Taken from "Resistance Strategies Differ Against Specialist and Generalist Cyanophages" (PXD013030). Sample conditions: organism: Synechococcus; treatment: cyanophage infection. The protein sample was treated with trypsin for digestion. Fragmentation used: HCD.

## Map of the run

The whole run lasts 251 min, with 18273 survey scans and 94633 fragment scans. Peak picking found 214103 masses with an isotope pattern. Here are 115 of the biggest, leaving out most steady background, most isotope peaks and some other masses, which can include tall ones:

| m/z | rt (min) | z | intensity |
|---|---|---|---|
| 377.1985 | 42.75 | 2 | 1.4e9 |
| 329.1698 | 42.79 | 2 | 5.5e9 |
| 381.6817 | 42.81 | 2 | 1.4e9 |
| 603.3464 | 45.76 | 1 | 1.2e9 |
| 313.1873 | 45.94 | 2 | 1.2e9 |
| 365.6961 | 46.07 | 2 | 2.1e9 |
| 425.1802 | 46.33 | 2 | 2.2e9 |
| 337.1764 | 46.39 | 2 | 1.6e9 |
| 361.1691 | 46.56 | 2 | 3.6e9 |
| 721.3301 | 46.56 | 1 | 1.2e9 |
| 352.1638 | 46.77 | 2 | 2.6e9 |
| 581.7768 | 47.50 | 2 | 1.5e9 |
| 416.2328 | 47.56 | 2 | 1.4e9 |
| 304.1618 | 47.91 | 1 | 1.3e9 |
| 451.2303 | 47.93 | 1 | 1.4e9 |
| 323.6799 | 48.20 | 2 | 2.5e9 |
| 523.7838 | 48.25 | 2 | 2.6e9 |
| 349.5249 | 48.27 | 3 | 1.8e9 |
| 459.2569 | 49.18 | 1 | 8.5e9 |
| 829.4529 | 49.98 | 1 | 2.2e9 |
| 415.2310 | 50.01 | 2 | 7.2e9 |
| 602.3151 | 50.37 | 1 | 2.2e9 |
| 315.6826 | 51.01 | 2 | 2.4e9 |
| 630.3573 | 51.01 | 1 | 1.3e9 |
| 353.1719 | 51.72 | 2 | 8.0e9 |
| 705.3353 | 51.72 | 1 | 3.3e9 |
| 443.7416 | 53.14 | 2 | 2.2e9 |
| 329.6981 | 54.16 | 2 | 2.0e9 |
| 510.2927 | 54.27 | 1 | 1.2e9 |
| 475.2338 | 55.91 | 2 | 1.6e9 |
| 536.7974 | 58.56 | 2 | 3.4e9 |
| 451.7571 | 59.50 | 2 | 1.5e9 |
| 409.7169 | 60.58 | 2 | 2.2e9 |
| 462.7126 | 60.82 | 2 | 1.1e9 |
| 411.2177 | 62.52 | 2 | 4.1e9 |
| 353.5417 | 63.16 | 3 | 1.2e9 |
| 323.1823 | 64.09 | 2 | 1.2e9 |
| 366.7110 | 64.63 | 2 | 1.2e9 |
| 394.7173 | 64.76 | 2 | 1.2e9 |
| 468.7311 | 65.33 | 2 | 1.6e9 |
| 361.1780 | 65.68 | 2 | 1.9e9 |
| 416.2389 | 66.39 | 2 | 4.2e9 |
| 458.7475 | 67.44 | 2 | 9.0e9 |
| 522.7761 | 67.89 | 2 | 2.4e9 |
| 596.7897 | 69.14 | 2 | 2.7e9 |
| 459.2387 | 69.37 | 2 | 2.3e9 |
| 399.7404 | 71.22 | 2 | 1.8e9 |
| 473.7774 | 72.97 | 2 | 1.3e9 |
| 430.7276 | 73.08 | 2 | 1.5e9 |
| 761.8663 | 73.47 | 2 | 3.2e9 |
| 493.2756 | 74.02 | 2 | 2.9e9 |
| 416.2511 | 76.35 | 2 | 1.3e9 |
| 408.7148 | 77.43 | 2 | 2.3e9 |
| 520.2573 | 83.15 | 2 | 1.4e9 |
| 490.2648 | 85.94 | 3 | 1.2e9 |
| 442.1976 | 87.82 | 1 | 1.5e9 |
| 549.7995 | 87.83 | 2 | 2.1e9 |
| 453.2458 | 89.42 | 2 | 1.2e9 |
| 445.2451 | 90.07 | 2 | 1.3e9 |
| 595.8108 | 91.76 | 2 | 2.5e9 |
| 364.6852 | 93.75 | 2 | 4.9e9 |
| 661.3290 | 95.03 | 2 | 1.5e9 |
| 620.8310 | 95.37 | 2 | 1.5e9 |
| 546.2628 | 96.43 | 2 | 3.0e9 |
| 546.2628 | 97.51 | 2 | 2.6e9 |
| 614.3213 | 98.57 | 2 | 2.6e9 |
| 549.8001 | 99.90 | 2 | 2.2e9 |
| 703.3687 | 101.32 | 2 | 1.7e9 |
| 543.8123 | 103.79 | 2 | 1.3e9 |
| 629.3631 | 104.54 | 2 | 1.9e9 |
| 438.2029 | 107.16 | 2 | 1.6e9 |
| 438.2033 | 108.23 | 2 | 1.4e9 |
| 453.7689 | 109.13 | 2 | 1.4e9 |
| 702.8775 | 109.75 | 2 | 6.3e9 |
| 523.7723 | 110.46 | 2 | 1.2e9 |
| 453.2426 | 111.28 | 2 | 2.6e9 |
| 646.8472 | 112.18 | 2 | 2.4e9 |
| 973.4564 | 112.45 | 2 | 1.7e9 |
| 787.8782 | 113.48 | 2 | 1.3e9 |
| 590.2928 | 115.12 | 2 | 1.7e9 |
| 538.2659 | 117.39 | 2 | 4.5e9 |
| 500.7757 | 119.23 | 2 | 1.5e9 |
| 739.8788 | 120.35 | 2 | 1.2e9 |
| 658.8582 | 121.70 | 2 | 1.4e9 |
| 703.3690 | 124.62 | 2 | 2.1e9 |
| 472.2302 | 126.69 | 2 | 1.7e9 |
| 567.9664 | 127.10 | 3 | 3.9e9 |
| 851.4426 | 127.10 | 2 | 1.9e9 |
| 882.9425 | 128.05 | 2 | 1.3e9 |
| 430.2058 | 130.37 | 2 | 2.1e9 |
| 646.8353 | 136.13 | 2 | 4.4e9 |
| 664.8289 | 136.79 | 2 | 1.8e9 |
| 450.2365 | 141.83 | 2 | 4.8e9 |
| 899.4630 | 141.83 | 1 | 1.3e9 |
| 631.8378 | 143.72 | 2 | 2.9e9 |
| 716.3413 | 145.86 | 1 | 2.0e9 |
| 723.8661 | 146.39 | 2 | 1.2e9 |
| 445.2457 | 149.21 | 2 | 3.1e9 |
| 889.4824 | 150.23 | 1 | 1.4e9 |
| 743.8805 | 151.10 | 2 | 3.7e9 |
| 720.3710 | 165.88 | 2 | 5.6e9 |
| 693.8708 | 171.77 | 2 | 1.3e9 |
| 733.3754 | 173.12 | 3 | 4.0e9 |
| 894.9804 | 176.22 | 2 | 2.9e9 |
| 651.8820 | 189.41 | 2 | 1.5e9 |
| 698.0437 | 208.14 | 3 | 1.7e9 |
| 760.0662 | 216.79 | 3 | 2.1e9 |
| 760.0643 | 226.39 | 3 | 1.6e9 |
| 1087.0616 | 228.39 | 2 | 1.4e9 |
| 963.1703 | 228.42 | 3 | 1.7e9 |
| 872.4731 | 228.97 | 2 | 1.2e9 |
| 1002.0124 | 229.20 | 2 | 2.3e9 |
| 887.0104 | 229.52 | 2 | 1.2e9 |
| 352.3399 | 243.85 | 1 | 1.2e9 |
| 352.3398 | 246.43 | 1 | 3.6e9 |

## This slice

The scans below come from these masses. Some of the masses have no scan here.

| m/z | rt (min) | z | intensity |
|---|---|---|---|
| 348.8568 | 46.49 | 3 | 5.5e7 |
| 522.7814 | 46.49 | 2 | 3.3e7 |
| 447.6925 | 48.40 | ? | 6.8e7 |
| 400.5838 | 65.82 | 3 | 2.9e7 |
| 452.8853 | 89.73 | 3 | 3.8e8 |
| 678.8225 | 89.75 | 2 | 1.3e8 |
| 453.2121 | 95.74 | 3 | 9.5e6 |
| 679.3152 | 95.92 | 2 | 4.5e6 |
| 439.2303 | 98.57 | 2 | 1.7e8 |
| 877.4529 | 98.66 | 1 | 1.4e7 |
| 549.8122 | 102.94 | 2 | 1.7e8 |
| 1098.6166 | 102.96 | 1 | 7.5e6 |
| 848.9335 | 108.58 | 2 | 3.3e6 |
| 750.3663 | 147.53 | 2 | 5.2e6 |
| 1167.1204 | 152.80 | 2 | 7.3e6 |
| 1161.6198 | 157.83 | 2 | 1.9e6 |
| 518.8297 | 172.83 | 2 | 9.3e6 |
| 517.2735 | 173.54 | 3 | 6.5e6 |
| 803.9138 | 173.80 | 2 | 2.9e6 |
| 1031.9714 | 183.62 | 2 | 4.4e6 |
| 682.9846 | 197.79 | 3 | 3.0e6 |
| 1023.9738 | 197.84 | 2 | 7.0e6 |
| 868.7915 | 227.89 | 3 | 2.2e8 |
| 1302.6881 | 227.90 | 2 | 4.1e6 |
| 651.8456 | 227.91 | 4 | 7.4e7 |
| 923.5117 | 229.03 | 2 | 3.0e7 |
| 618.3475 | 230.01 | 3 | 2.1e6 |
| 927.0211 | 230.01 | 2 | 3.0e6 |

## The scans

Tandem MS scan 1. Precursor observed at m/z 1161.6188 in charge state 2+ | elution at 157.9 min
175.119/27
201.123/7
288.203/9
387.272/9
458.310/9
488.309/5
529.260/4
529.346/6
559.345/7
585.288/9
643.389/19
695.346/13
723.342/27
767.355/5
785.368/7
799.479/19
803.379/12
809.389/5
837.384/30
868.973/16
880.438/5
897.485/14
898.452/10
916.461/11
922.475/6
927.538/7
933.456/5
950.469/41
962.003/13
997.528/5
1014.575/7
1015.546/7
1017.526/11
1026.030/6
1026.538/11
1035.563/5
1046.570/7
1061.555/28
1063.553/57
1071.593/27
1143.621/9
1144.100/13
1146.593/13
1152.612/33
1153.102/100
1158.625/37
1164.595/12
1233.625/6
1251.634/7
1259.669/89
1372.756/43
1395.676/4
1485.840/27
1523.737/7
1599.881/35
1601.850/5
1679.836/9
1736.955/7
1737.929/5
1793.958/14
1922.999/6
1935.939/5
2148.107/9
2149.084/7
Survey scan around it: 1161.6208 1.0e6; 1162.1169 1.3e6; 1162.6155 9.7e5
Putative IDs: not identified

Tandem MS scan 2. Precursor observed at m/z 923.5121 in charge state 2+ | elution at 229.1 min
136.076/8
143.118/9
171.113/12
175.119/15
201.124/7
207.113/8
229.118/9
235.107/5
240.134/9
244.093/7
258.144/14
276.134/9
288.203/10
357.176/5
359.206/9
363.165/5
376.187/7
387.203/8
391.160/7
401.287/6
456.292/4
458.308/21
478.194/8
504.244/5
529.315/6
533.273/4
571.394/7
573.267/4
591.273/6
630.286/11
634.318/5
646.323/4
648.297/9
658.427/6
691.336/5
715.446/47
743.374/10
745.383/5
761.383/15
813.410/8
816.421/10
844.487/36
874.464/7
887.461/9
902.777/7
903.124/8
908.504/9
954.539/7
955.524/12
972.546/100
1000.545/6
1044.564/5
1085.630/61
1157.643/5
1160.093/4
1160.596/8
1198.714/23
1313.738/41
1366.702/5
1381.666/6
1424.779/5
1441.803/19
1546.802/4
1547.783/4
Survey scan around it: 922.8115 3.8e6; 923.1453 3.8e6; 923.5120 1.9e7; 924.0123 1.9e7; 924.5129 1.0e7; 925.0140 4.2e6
Putative IDs:
#1 GLSFQDLIQEGSLGLIR [confident, 99%]
Ions assigned:
ion	m/z
a2	143.118
b2	171.113
y1	175.119
int LS	201.124
int SF-CO	207.113
int DL	229.118
int SF	235.107
b3-H2O	240.134
int QD	244.093
b3	258.144
int FQ	276.134
y2	288.203
int QDL	357.176
int SFQ	363.165
b4-H2O	387.203
int FQD	391.160
y3	401.287
y4	458.308
int SFQD	478.194
int FQDL	504.244
b5	533.273
y5	571.394
b6-H2O	630.286
b6	648.297
y6	658.427
y7	715.446
b7-H2O	743.374
b7	761.383
y8	844.487
b8	874.464
y9-H2O	954.539
y9-NH3	955.524
y9	972.546
y10	1085.630
y11	1198.714
y12	1313.738
y13-NH3	1424.779
y13	1441.803

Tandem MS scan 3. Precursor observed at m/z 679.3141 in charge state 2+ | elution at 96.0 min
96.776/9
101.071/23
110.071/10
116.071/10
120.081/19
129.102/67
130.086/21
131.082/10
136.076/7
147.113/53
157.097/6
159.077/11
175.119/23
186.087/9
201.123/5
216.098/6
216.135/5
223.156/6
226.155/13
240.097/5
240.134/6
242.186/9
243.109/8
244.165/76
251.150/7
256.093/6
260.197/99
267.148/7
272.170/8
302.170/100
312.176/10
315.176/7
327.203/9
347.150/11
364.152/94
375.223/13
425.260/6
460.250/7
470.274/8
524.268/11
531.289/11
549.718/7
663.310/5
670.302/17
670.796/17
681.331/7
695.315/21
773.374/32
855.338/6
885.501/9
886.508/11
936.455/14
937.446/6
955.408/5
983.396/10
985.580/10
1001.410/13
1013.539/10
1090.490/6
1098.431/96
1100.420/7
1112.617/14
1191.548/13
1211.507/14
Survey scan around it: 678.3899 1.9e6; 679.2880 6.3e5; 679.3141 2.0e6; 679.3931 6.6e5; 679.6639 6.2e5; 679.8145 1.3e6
Putative IDs:
#1 FFREDC[Carbamidomethyl]QN[Deamidated]LK [confident, 99%]
Ions assigned:
ion	m/z
imm(Q)	101.071
imm(F)	120.081
y1-H2O	129.102
y1-NH3	130.086
y1	147.113
y2-H2O	242.186
y2	260.197
a2	267.148
y3	375.223
b8++	549.718
y5	663.310
precursor-H2O++	670.302
precursor-NH3++	670.796
b5	695.315
b6	855.338
a7	955.408
b7	983.396
b8	1098.431
b9	1211.507

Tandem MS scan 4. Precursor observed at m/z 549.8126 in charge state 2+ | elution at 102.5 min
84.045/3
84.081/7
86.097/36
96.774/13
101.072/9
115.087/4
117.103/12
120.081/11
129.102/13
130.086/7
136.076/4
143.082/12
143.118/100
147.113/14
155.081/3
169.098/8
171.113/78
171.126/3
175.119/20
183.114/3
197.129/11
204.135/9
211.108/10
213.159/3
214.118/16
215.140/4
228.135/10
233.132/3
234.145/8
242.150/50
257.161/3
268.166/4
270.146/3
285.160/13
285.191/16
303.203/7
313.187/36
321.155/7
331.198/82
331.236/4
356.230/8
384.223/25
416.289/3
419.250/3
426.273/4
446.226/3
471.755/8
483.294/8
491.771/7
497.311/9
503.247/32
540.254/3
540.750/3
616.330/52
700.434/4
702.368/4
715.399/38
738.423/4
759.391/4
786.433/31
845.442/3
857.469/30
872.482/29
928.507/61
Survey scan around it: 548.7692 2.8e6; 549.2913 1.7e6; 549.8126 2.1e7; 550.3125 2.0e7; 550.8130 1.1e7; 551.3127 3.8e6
Putative IDs:
#1 AVAAAVLGDPSK [confident, 99%]
Ions assigned:
ion	m/z
imm(K-NH3)	84.081
imm(L/I)	86.097
int AA-CO	115.087
y1-H2O	129.102
y1-NH3	130.086
int AA	143.082
a2	143.118
y1	147.113
b2	171.113
int VL	213.159
int AAA	214.118
y2	234.145
b3	242.150
a4	285.191
b4	313.187
y3	331.198
a5	356.230
b5	384.223
y4	446.226
b6	483.294
y5	503.247
y6	616.330
y7	715.399
y8	786.433
y9	857.469
y10	928.507

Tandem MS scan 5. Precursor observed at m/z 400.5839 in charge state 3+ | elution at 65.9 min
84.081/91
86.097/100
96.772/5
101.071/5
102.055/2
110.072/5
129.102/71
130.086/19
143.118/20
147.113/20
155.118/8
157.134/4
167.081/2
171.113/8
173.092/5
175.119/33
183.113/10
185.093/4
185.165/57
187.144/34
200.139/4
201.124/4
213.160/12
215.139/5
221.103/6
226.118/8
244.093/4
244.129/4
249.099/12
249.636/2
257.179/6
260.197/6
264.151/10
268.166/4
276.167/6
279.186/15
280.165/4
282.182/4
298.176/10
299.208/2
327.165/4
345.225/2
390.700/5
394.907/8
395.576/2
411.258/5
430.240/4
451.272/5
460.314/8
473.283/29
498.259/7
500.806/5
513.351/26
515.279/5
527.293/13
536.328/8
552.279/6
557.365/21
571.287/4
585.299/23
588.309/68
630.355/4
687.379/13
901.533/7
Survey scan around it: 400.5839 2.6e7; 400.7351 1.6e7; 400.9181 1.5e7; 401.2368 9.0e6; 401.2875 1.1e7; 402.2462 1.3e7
Putative IDs:
#1 KAVTDKPSIIK [leaning, 65%]
#2 KAVTDKPSLIK [doubtful, 35%]
Ions assigned for the first candidate:
ion	m/z
imm(K-NH3)	84.081
imm(L/I)	86.097
y1-H2O	129.102
y1-NH3	130.086
y1	147.113
b2-NH3	183.113
y3++	187.144
b2	200.139
y2	260.197
y5++	279.186
int PSI-H2O	280.165
b3-NH3	282.182
int PSI	298.176
b3	299.208
precursor-NH3+++	394.907
int PSII	411.258
y8++	451.272
y4	460.314
b5-NH3	498.259
y9++	500.806
b5	515.279
y10++	536.328
y5	557.365
y8	901.533

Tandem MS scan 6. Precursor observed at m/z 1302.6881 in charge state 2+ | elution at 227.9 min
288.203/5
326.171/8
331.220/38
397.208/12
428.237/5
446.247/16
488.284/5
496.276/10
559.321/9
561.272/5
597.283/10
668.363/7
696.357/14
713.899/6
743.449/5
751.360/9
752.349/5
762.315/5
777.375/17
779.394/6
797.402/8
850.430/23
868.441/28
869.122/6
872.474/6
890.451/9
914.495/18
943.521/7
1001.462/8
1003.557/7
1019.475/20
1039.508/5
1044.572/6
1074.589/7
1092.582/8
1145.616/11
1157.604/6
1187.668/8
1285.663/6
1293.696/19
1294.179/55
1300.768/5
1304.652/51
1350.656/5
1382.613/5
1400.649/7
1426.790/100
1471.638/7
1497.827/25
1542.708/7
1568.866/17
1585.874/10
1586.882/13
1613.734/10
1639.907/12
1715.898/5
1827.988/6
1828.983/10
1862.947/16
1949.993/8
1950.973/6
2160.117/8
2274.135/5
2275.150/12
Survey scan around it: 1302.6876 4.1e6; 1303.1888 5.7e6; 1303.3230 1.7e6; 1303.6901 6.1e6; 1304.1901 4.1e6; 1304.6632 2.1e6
Putative IDs:
#1 YKELQDIIAILGLDELSEDDRR [confident, 99%]
Ions assigned:
ion	m/z
y2	331.220
y3-H2O	428.237
y3	446.247
y4	561.272
b6	777.375
b7	890.451
b16++	914.495
y8-H2O	1001.462
b8	1003.557
y8	1019.475
b9	1074.589
y19++	1092.582
b10	1187.668
precursor-H2O++	1293.696
precursor-NH3++	1294.179
b11	1300.768
y12-NH3	1400.649
b14-NH3	1568.866
b14	1585.874
b14 13C	1586.882
b16	1827.988
b16 13C	1828.983
b20	2274.135
b20 13C	2275.150

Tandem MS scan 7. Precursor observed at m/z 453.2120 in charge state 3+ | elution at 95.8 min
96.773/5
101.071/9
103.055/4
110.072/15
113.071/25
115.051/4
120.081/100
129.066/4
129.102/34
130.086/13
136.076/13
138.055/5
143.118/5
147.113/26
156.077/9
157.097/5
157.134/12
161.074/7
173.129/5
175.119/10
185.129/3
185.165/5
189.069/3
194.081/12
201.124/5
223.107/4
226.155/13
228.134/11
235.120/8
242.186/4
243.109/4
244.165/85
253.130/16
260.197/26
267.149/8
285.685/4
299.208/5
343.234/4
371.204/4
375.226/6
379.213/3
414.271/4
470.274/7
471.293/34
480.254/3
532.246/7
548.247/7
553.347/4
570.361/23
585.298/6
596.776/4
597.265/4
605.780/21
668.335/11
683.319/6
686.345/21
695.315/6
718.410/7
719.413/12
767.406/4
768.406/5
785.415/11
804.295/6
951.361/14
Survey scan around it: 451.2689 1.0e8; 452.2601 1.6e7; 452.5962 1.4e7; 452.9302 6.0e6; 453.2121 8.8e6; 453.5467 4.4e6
The same neutral mass as scan 3, at another charge and at about the same time. The peaks in common include that scan's b5, y1, y2 and y3.
Putative IDs:
#1 FFREDC[Carbamidomethyl]QN[Deamidated]LK [fairly confident, 95%]
Ions assigned:
ion	m/z
imm(Q)	101.071
imm(F)	120.081
y1-H2O	129.102
y1-NH3	130.086
y1	147.113
y2-H2O	242.186
y2	260.197
a2	267.149
y3	375.226
y8++	532.246
int FRED	548.247
y9-H2O++	596.776
y9++	605.780
b5	695.315

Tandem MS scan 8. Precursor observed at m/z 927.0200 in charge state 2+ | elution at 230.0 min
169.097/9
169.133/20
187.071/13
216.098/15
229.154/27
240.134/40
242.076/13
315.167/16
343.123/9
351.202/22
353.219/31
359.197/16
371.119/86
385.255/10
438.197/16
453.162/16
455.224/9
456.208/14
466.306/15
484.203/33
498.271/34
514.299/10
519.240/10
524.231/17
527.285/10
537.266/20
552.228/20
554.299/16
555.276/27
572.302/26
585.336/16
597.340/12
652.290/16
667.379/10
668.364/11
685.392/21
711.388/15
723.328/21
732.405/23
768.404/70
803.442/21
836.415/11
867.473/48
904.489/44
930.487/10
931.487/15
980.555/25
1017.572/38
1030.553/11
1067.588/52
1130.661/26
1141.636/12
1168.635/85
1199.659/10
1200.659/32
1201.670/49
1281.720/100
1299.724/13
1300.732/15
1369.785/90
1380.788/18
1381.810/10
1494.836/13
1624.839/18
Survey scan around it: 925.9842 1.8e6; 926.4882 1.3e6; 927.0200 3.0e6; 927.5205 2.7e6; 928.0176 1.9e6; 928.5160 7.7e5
Putative IDs:
#1 GSITNVLTSLVGNVFGFK [confident, 99%]
Ions assigned:
ion	m/z
int TN	216.098
b3-H2O	240.134
int TNV	315.167
y3	351.202
b4	359.197
b5-H2O	455.224
b5-NH3	456.208
y4	498.271
b6-NH3	555.276
b6	572.302
y5	597.340
b7-H2O	667.379
b7-NH3	668.364
b7	685.392
y6	711.388
y7	768.404
y8	867.473
y9	980.555
y10	1067.588
y11	1168.635
y12	1281.720
y13	1380.788
y14	1494.836

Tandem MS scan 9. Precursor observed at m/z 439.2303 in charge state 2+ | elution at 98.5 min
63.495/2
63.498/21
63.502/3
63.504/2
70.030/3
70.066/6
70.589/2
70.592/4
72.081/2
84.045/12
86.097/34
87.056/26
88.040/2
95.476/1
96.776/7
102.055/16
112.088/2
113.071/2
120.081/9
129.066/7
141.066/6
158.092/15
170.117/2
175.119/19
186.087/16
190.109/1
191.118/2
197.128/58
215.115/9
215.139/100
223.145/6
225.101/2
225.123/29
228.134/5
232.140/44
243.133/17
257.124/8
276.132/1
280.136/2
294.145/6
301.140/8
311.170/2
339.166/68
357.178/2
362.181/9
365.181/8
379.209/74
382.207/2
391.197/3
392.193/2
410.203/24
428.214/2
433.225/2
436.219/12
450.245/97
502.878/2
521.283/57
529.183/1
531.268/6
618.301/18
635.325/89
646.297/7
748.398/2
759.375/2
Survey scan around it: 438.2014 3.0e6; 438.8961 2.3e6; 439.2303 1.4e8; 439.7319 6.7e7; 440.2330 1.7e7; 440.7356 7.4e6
Putative IDs:
#1 ELNAAFGR [confident, 99%]
Ions assigned:
ion	m/z
imm(E-H2O)	84.045
imm(L/I)	86.097
imm(N)	87.056
a1	102.055
imm(R-NH3)	112.088
imm(F)	120.081
y1-NH3	158.092
y1	175.119
int NA	186.087
y2-NH3	215.115
a2	215.139
b2-H2O	225.123
int LN	228.134
y2	232.140
b2	243.133
int NAA	257.124
int AFG	276.132
b3-H2O	339.166
b3	357.178
y3-NH3	362.181
y3	379.209
b4-H2O	410.203
b4	428.214
y4	450.245
y5	521.283
y6-NH3	618.301
y6	635.325

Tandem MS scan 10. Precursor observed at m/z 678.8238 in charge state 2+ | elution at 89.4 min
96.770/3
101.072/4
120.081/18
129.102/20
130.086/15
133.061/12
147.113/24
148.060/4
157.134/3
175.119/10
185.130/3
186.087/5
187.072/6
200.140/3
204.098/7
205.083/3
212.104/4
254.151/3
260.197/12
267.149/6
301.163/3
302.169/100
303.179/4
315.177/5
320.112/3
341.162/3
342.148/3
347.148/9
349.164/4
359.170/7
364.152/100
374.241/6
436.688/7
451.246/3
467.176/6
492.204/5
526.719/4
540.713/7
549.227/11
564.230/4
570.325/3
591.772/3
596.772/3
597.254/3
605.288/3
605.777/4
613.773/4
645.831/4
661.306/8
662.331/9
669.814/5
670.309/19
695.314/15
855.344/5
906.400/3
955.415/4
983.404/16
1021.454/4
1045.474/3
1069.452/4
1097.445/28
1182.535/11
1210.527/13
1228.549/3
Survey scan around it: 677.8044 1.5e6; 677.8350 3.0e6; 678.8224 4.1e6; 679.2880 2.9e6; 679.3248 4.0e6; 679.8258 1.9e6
Against scan 3, the neutral mass is about 0.98 Da lighter. Recurring here: that scan's b5, b6, b7, y1 and y2. Moved by the same mass, divided by the ion's charge: that scan's b8 to 1097.445, b8++ to 549.227, b9 to 1210.527, y3 to 374.241, y5 to 662.331.
Putative IDs:
#1 FFREDC[Carbamidomethyl]QNLK [confident, 99%]
Ions assigned:
ion	m/z
imm(Q)	101.072
imm(F)	120.081
y1-H2O	129.102
y1-NH3	130.086
y1	147.113
y2	260.197
a2	267.149
y3	374.241
b3	451.246
b7++	492.204
b8-NH3++	540.713
b8++	549.227
b9-NH3++	597.254
y9++	605.288
y5	662.331
precursor-H2O++	669.814
precursor-NH3++	670.309
b5	695.314
b6	855.344
y7	906.400
a7	955.415
b7	983.404
y8-NH3	1045.474
a8	1069.452
b8	1097.445
a9	1182.535
b9	1210.527

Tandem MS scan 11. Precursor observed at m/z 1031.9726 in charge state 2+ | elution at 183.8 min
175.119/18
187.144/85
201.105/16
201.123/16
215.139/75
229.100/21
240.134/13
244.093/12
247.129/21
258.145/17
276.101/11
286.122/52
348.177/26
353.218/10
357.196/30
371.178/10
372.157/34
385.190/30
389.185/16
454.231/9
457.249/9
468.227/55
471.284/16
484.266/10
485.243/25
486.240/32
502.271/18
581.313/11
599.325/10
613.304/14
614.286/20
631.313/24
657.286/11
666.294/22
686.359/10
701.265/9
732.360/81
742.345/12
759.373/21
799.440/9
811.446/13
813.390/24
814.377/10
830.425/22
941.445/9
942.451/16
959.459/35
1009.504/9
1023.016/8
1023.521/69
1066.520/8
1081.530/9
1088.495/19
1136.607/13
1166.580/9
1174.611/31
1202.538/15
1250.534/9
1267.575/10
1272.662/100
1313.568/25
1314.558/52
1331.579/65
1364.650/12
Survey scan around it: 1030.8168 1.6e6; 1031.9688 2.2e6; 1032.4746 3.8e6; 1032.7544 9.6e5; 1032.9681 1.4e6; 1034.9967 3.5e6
Putative IDs: none found

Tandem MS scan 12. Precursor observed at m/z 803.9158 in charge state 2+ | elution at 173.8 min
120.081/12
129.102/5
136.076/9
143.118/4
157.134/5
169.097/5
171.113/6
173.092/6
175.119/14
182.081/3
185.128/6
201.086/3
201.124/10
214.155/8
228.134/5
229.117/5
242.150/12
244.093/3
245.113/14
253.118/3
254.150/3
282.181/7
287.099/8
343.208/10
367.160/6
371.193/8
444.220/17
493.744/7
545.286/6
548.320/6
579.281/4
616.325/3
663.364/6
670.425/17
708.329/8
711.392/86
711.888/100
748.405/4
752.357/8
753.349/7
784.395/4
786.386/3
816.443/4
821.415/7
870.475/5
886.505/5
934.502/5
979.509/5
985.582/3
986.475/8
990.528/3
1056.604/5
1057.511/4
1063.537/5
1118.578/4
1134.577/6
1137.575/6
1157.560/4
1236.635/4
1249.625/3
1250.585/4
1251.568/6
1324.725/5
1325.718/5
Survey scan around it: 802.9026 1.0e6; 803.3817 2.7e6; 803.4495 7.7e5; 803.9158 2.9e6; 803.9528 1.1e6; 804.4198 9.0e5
Putative IDs:
#1 [Carbamidomethyl]-ALEVSAYSLAPLC[Carbamidomethyl]R [doubtful, 35%]
Ions assigned:
ion	m/z
imm(Y)	136.076
y1	175.119
a2	214.155
b2	242.150
b3	371.193
y4	545.286
y5	616.325
y7	816.443
y8	979.509
y10	1137.575
y11	1236.635

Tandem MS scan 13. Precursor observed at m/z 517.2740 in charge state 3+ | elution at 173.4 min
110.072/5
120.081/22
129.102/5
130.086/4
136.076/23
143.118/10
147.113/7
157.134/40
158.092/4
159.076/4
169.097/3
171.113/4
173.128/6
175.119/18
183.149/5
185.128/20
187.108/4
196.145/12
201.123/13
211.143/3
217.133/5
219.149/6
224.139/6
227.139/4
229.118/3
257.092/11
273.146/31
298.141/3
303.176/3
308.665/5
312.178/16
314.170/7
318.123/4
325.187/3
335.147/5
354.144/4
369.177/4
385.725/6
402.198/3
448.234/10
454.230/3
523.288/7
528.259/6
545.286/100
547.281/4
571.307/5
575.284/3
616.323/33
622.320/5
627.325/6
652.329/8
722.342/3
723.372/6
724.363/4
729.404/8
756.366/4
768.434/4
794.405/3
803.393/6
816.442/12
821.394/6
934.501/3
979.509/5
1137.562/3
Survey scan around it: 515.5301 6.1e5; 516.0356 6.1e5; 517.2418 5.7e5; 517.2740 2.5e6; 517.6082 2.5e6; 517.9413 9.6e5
Putative IDs:
#1 ALEVSAYSLAPLC[Carbamidomethyl]R [confident, 99%]
Ions assigned:
ion	m/z
imm(Y)	136.076
a2	157.134
y1-NH3	158.092
int SA	159.076
int AP	169.097
int SL-CO	173.128
y1	175.119
int PL-CO	183.149
b2	185.128
int VS	187.108
int SL	201.123
int PL	211.143
int EV	229.118
y4++	273.146
y5++	308.665
b3	314.170
y2-NH3	318.123
y2	335.147
y3	448.234
y4-NH3	528.259
y4	545.286
b6	571.307
y5	616.323
y6	729.404
b8-H2O	803.393
y7	816.442
b8	821.394
y8	979.509
y10	1137.562

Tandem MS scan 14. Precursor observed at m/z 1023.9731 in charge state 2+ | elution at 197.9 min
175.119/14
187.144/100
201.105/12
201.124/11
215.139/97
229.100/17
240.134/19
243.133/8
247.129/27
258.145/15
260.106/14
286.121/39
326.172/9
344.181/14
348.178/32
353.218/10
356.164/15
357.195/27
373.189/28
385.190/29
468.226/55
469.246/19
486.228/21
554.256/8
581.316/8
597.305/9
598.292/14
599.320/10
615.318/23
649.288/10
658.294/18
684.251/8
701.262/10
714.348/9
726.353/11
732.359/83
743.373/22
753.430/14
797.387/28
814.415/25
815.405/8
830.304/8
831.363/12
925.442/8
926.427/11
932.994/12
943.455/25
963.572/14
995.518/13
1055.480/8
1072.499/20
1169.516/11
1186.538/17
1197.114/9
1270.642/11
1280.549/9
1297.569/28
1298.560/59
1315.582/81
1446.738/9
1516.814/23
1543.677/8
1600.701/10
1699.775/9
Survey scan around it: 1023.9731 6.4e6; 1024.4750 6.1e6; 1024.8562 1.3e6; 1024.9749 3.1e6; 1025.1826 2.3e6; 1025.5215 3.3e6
Putative IDs: unassigned

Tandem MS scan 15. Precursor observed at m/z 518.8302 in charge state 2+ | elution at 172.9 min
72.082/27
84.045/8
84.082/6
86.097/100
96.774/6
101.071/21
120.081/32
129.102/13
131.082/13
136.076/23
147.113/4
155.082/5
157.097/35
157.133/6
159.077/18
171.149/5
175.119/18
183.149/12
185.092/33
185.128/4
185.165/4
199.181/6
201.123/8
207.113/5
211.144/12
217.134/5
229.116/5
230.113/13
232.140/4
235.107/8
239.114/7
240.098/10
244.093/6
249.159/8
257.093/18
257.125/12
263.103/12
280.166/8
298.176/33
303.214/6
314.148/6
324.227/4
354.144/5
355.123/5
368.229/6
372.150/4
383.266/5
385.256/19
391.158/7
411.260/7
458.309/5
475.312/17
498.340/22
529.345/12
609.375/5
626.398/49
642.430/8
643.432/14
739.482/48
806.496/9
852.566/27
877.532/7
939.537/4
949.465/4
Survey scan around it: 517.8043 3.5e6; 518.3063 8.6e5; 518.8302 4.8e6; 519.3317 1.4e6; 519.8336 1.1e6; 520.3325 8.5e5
Putative IDs:
#1 SPLLQPLLR [fairly confident, 85%]
#2 SPLLQLPLR [doubtful, 10%]
Ions assigned for the first candidate:
ion	m/z
imm(Q-NH3)	84.045
imm(L/I)	86.097
imm(Q)	101.071
a2	157.097
y1	175.119
int PL-CO	183.149
b2	185.092
int PL	211.144
b3-H2O	280.166
b3	298.176
int PLL	324.227
a4	383.266
b4	411.260
y8++	475.312
y4	498.340
y5-NH3	609.375
y5	626.398
y6	739.482
y7	852.566

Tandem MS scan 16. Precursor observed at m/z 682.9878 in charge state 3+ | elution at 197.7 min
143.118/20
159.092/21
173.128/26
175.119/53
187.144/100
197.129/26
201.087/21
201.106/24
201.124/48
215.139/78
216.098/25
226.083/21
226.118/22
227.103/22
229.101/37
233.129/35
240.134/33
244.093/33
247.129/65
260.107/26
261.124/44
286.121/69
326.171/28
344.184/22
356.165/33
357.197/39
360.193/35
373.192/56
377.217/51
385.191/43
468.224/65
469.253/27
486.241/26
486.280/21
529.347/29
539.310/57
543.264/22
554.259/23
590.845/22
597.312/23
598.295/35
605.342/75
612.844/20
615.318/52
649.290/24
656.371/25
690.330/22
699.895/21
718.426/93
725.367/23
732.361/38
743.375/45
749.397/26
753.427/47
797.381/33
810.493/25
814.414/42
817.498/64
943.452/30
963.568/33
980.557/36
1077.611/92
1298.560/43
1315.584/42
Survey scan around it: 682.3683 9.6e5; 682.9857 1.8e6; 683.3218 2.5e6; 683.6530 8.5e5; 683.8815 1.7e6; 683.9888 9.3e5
Putative IDs: not identified

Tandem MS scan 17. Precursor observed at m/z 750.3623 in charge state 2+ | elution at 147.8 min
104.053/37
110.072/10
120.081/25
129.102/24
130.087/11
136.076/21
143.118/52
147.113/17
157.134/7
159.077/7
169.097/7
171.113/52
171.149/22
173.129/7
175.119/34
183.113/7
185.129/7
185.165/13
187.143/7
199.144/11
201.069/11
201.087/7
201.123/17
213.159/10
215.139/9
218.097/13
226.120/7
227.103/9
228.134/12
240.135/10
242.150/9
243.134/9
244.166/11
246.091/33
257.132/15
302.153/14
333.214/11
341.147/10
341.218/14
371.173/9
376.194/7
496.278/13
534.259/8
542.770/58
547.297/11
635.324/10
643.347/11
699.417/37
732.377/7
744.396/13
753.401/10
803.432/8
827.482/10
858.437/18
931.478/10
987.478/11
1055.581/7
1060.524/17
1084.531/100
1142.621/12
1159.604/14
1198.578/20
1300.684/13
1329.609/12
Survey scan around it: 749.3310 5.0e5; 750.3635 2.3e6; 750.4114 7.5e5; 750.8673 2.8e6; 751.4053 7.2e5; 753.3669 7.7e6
Putative IDs:
#1 AVMNPENTFYSVK [confident, 99%]
Ions assigned:
ion	m/z
imm(M)	104.053
imm(F)	120.081
y1-H2O	129.102
y1-NH3	130.087
imm(Y)	136.076
a2	143.118
y1	147.113
b2	171.113
int MN-CO	218.097
int PE	227.103
int MN	246.091
b3	302.153
y3	333.214
int NPE	341.147
y4	496.278
y9-NH3++	534.259
y9++	542.770
y5	643.347
y6	744.396
y7	858.437
y8	987.478
y9	1084.531
y10	1198.578
y11	1329.609

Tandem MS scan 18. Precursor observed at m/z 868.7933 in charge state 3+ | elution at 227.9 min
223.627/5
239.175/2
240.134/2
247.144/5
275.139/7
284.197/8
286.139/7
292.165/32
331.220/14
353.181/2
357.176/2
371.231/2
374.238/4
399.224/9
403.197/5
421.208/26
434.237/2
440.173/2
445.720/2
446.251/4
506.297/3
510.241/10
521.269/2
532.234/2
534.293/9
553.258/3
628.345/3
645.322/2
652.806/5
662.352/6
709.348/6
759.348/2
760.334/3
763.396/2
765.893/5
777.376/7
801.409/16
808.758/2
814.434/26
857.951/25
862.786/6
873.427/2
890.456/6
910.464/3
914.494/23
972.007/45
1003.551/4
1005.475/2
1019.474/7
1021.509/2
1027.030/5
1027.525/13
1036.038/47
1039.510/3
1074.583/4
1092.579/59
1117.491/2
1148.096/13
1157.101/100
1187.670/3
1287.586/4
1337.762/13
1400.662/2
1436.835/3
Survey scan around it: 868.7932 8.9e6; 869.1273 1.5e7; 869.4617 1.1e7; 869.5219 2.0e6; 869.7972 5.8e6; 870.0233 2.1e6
Same neutral mass as scan 6, at another charge and at about the same time. Recurring here: scan 6's b7, b8, b9, b10, y2, y3, y8 and y19++.
Putative IDs:
#1 YKELQDIIAILGLDELSEDDRR [confident, 99%]
Ions assigned:
ion	m/z
y3++	223.627
b2-NH3	275.139
int ILG	284.197
int GLD	286.139
b2	292.165
y2	331.220
int LQD	357.176
int KEL	371.231
int LGLD	399.224
b3-H2O	403.197
b3	421.208
y7++	445.720
y3	446.251
a4	506.297
y8++	510.241
b4	534.293
b5-NH3	645.322
y11++	652.806
b5	662.352
y12++	709.348
y13++	765.893
b6	777.376
y14++	801.409
y21+++	814.434
precursor-H2O+++	862.786
b7-NH3	873.427
b7	890.456
y17++	972.007
b8	1003.551
y8	1019.474
y18-H2O++	1027.030
y18-NH3++	1027.525
y18++	1036.038
b9	1074.583
y19++	1092.579
y20-H2O++	1148.096
y20++	1157.101
b10	1187.670
y11-NH3	1287.586
y12-NH3	1400.662

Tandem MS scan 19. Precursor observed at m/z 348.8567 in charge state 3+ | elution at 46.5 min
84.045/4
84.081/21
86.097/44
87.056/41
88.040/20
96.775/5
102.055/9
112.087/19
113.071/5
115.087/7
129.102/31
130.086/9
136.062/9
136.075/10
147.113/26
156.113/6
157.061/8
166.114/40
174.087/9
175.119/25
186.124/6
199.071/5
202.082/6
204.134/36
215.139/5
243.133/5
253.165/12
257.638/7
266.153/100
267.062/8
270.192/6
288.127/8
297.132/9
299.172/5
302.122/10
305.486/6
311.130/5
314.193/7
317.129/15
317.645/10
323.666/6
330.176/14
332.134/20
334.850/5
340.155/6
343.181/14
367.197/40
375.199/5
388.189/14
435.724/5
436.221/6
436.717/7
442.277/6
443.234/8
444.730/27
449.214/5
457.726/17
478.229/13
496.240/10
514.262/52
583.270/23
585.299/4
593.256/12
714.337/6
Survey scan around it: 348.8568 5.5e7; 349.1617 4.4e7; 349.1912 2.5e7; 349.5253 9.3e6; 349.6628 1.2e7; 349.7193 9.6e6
Putative IDs:
#1 LREDAERR [confident, 99%]
Ions assigned:
ion	m/z
imm(E-H2O)	84.045
imm(L/I)	86.097
imm(D)	88.040
imm(E)	102.055
imm(R-NH3)	112.087
y2++	166.114
y1	175.119
b2-NH3	253.165
y4++	266.153
b2	270.192
y2-NH3	314.193
y5++	323.666
precursor-NH3+++	343.181
y6++	388.189
b7++	435.724
y3-NH3	443.234
y7-NH3++	457.726
b4	514.262
b5	585.299
b6	714.337

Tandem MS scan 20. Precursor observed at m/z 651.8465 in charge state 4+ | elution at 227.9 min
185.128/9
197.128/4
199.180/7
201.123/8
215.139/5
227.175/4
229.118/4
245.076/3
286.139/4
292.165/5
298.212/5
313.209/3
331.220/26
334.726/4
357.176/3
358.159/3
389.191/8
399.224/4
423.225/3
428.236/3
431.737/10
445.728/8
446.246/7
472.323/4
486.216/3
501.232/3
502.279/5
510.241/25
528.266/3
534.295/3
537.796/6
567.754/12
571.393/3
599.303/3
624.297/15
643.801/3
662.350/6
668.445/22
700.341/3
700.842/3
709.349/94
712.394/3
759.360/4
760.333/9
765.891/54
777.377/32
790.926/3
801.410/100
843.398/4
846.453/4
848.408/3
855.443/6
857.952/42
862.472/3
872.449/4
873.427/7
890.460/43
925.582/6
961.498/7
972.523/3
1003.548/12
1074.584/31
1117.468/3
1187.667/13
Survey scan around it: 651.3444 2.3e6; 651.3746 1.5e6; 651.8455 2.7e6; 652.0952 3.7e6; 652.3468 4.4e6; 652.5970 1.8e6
Same neutral mass as scan 18, at another charge and at about the same time. Shared peaks include that scan's b9, b10, y2, y3, y8++, y12++, y13++ and y14++.
Putative IDs:
#1 YKELQDIIAILGLDELSEDDRR [confident, 99%]
Ions assigned:
ion	m/z
int IA	185.128
int II-CO	199.180
int LS	201.123
int II	227.175
int DI	229.118
int DE	245.076
int GLD	286.139
b2	292.165
int IIA	298.212
y2-H2O	313.209
y2	331.220
int LQD	357.176
int LDE	358.159
b6++	389.191
int LGLD	399.224
y3-H2O	428.236
y3	446.246
int ELQD	486.216
y8-H2O++	501.232
b8++	502.279
y8++	510.241
b4	534.295
b9++	537.796
y9++	567.754
y10++	624.297
y11-H2O++	643.801
b5	662.350
y12-H2O++	700.341
y12-NH3++	700.842
y12++	709.349
b6-H2O	759.360
y13++	765.891
b6	777.377
y14++	801.410
a7	862.472
b7-H2O	872.449
b7-NH3	873.427
b7	890.460
b8	1003.548
b9	1074.584
y9-NH3	1117.468
b10	1187.667

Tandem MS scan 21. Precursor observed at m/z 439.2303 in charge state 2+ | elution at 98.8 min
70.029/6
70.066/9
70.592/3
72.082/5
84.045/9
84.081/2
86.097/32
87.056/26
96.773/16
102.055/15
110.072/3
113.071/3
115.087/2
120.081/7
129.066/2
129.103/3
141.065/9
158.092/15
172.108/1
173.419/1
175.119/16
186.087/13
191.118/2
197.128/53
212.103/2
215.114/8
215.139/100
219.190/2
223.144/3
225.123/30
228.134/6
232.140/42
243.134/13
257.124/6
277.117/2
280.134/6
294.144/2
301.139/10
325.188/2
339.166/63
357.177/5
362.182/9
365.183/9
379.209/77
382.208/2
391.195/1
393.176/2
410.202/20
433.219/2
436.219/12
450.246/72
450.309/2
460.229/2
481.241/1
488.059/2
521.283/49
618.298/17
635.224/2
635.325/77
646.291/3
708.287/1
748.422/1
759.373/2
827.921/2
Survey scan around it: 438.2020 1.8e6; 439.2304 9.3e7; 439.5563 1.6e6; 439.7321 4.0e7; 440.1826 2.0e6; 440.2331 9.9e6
The same precursor as scan 9 and at about the same time. The peaks in common include that scan's b2, b3, y1, y2, y3, y4, y5 and y6.
Putative IDs:
#1 ELNAAFGR [confident, 99%]
Ions assigned:
ion	m/z
imm(E-H2O)	84.045
imm(L/I)	86.097
imm(N)	87.056
a1	102.055
imm(F)	120.081
y1-NH3	158.092
y1	175.119
int NA	186.087
y2-NH3	215.114
a2	215.139
b2-H2O	225.123
int LN	228.134
y2	232.140
b2	243.134
int NAA	257.124
b3-H2O	339.166
b3	357.177
y3-NH3	362.182
y3	379.209
b4-H2O	410.202
y4-NH3	433.219
y4	450.246
b5-H2O	481.241
y5	521.283
y6-NH3	618.298
y6	635.325

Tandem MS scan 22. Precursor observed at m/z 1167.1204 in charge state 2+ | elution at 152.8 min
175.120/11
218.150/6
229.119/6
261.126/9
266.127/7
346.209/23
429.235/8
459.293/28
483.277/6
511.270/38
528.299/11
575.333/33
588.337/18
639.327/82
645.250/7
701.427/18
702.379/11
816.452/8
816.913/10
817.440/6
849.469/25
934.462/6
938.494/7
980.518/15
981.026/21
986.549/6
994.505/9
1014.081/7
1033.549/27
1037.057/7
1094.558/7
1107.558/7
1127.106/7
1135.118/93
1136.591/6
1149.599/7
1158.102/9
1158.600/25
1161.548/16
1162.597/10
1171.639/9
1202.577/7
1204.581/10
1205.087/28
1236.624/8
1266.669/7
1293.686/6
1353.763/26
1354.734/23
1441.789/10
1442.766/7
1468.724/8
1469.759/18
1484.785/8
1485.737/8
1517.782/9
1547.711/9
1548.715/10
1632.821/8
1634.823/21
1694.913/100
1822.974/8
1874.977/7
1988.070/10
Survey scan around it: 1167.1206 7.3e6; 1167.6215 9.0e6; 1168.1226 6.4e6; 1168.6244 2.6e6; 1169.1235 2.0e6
Putative IDs:
#1 IM[Oxidation]IHQPLGGAQGQAVDIEIQAK [confident, 99%]
Ions assigned:
ion	m/z
y2	218.150
int DI	229.119
b2	261.126
int HQ	266.127
y3	346.209
y4	459.293
a4	483.277
b4	511.270
b5-CH4SO	575.333
y5	588.337
b5	639.327
y6	701.427
y7	816.452
b16++	816.913
b7	849.469
y19++	980.518
y19++ 13C	981.026
y9	986.549
b19++	994.505
y20++	1037.057
precursor-CH4SO++	1135.118
precursor-H2O++	1158.102
precursor-NH3++	1158.600
b11	1162.597
y11	1171.639
b14-CH4SO	1354.734
y15	1484.785
b15	1517.782
b16	1632.821
y17	1694.913
y18	1822.974
b18	1874.977

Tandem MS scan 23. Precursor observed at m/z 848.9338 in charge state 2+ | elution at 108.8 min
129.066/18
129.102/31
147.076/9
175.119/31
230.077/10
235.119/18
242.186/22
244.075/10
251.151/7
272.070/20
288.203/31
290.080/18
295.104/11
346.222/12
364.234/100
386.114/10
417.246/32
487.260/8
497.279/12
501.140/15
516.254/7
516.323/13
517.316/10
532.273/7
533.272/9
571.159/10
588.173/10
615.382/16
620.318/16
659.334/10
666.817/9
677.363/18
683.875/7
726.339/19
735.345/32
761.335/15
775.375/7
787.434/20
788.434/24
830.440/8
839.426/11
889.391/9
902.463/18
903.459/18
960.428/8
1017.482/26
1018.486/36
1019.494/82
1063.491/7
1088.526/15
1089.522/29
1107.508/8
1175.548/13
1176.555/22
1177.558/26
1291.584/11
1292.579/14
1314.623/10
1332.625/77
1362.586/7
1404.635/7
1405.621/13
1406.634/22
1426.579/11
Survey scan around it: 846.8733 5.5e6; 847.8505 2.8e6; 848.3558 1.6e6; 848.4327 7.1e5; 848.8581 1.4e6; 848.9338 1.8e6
Putative IDs:
#1 ILHPTDPGSVYHMTK as its M+1 isotope [fairly confident, 90%]
Ions assigned:
ion	m/z
y1-H2O	129.102
b3-H2O	346.222
b3	364.234
y4	516.254
b12++	659.334
y12++	666.817
b6	677.363
y13-H2O++	726.339
y13++	735.345
b14++	775.375
precursor-H2O++	839.426
y9	1019.494
y12-H2O	1314.623
y12	1332.625

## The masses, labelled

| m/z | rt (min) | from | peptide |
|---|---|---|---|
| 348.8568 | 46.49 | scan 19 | LREDAERR |
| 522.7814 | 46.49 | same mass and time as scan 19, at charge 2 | LREDAERR |
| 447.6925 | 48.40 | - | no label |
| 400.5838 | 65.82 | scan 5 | KAVTDKPSIIK (I or L uncertain) |
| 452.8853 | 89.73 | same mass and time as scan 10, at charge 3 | FFREDC[Carbamidomethyl]QNLK |
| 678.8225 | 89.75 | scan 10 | FFREDC[Carbamidomethyl]QNLK |
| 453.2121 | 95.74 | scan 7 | FFREDC[Carbamidomethyl]QN[Deamidated]LK |
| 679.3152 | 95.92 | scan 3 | FFREDC[Carbamidomethyl]QN[Deamidated]LK |
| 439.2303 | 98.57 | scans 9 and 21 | ELNAAFGR |
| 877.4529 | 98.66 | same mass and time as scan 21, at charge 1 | ELNAAFGR |
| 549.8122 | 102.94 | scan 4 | AVAAAVLGDPSK |
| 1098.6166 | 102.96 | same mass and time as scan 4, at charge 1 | AVAAAVLGDPSK |
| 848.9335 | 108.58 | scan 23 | ILHPTDPGSVYHMTK as its M+1 isotope |
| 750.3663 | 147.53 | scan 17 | AVMNPENTFYSVK |
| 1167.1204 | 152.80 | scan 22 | IM[Oxidation]IHQPLGGAQGQAVDIEIQAK |
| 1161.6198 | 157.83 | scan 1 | no label |
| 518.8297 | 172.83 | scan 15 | SPLLQPLLR |
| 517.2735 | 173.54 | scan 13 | ALEVSAYSLAPLC[Carbamidomethyl]R |
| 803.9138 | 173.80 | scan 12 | [Carbamidomethyl]-ALEVSAYSLAPLC[Carbamidomethyl]R (only a guess) |
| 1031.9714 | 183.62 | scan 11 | no label |
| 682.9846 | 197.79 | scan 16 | no label |
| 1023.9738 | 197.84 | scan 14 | no label |
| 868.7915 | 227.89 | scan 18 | YKELQDIIAILGLDELSEDDRR |
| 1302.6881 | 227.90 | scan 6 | YKELQDIIAILGLDELSEDDRR |
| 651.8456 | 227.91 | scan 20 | YKELQDIIAILGLDELSEDDRR |
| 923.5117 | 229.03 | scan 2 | GLSFQDLIQEGSLGLIR |
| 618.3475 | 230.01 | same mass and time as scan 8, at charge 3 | GSITNVLTSLVGNVFGFK |
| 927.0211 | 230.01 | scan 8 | GSITNVLTSLVGNVFGFK |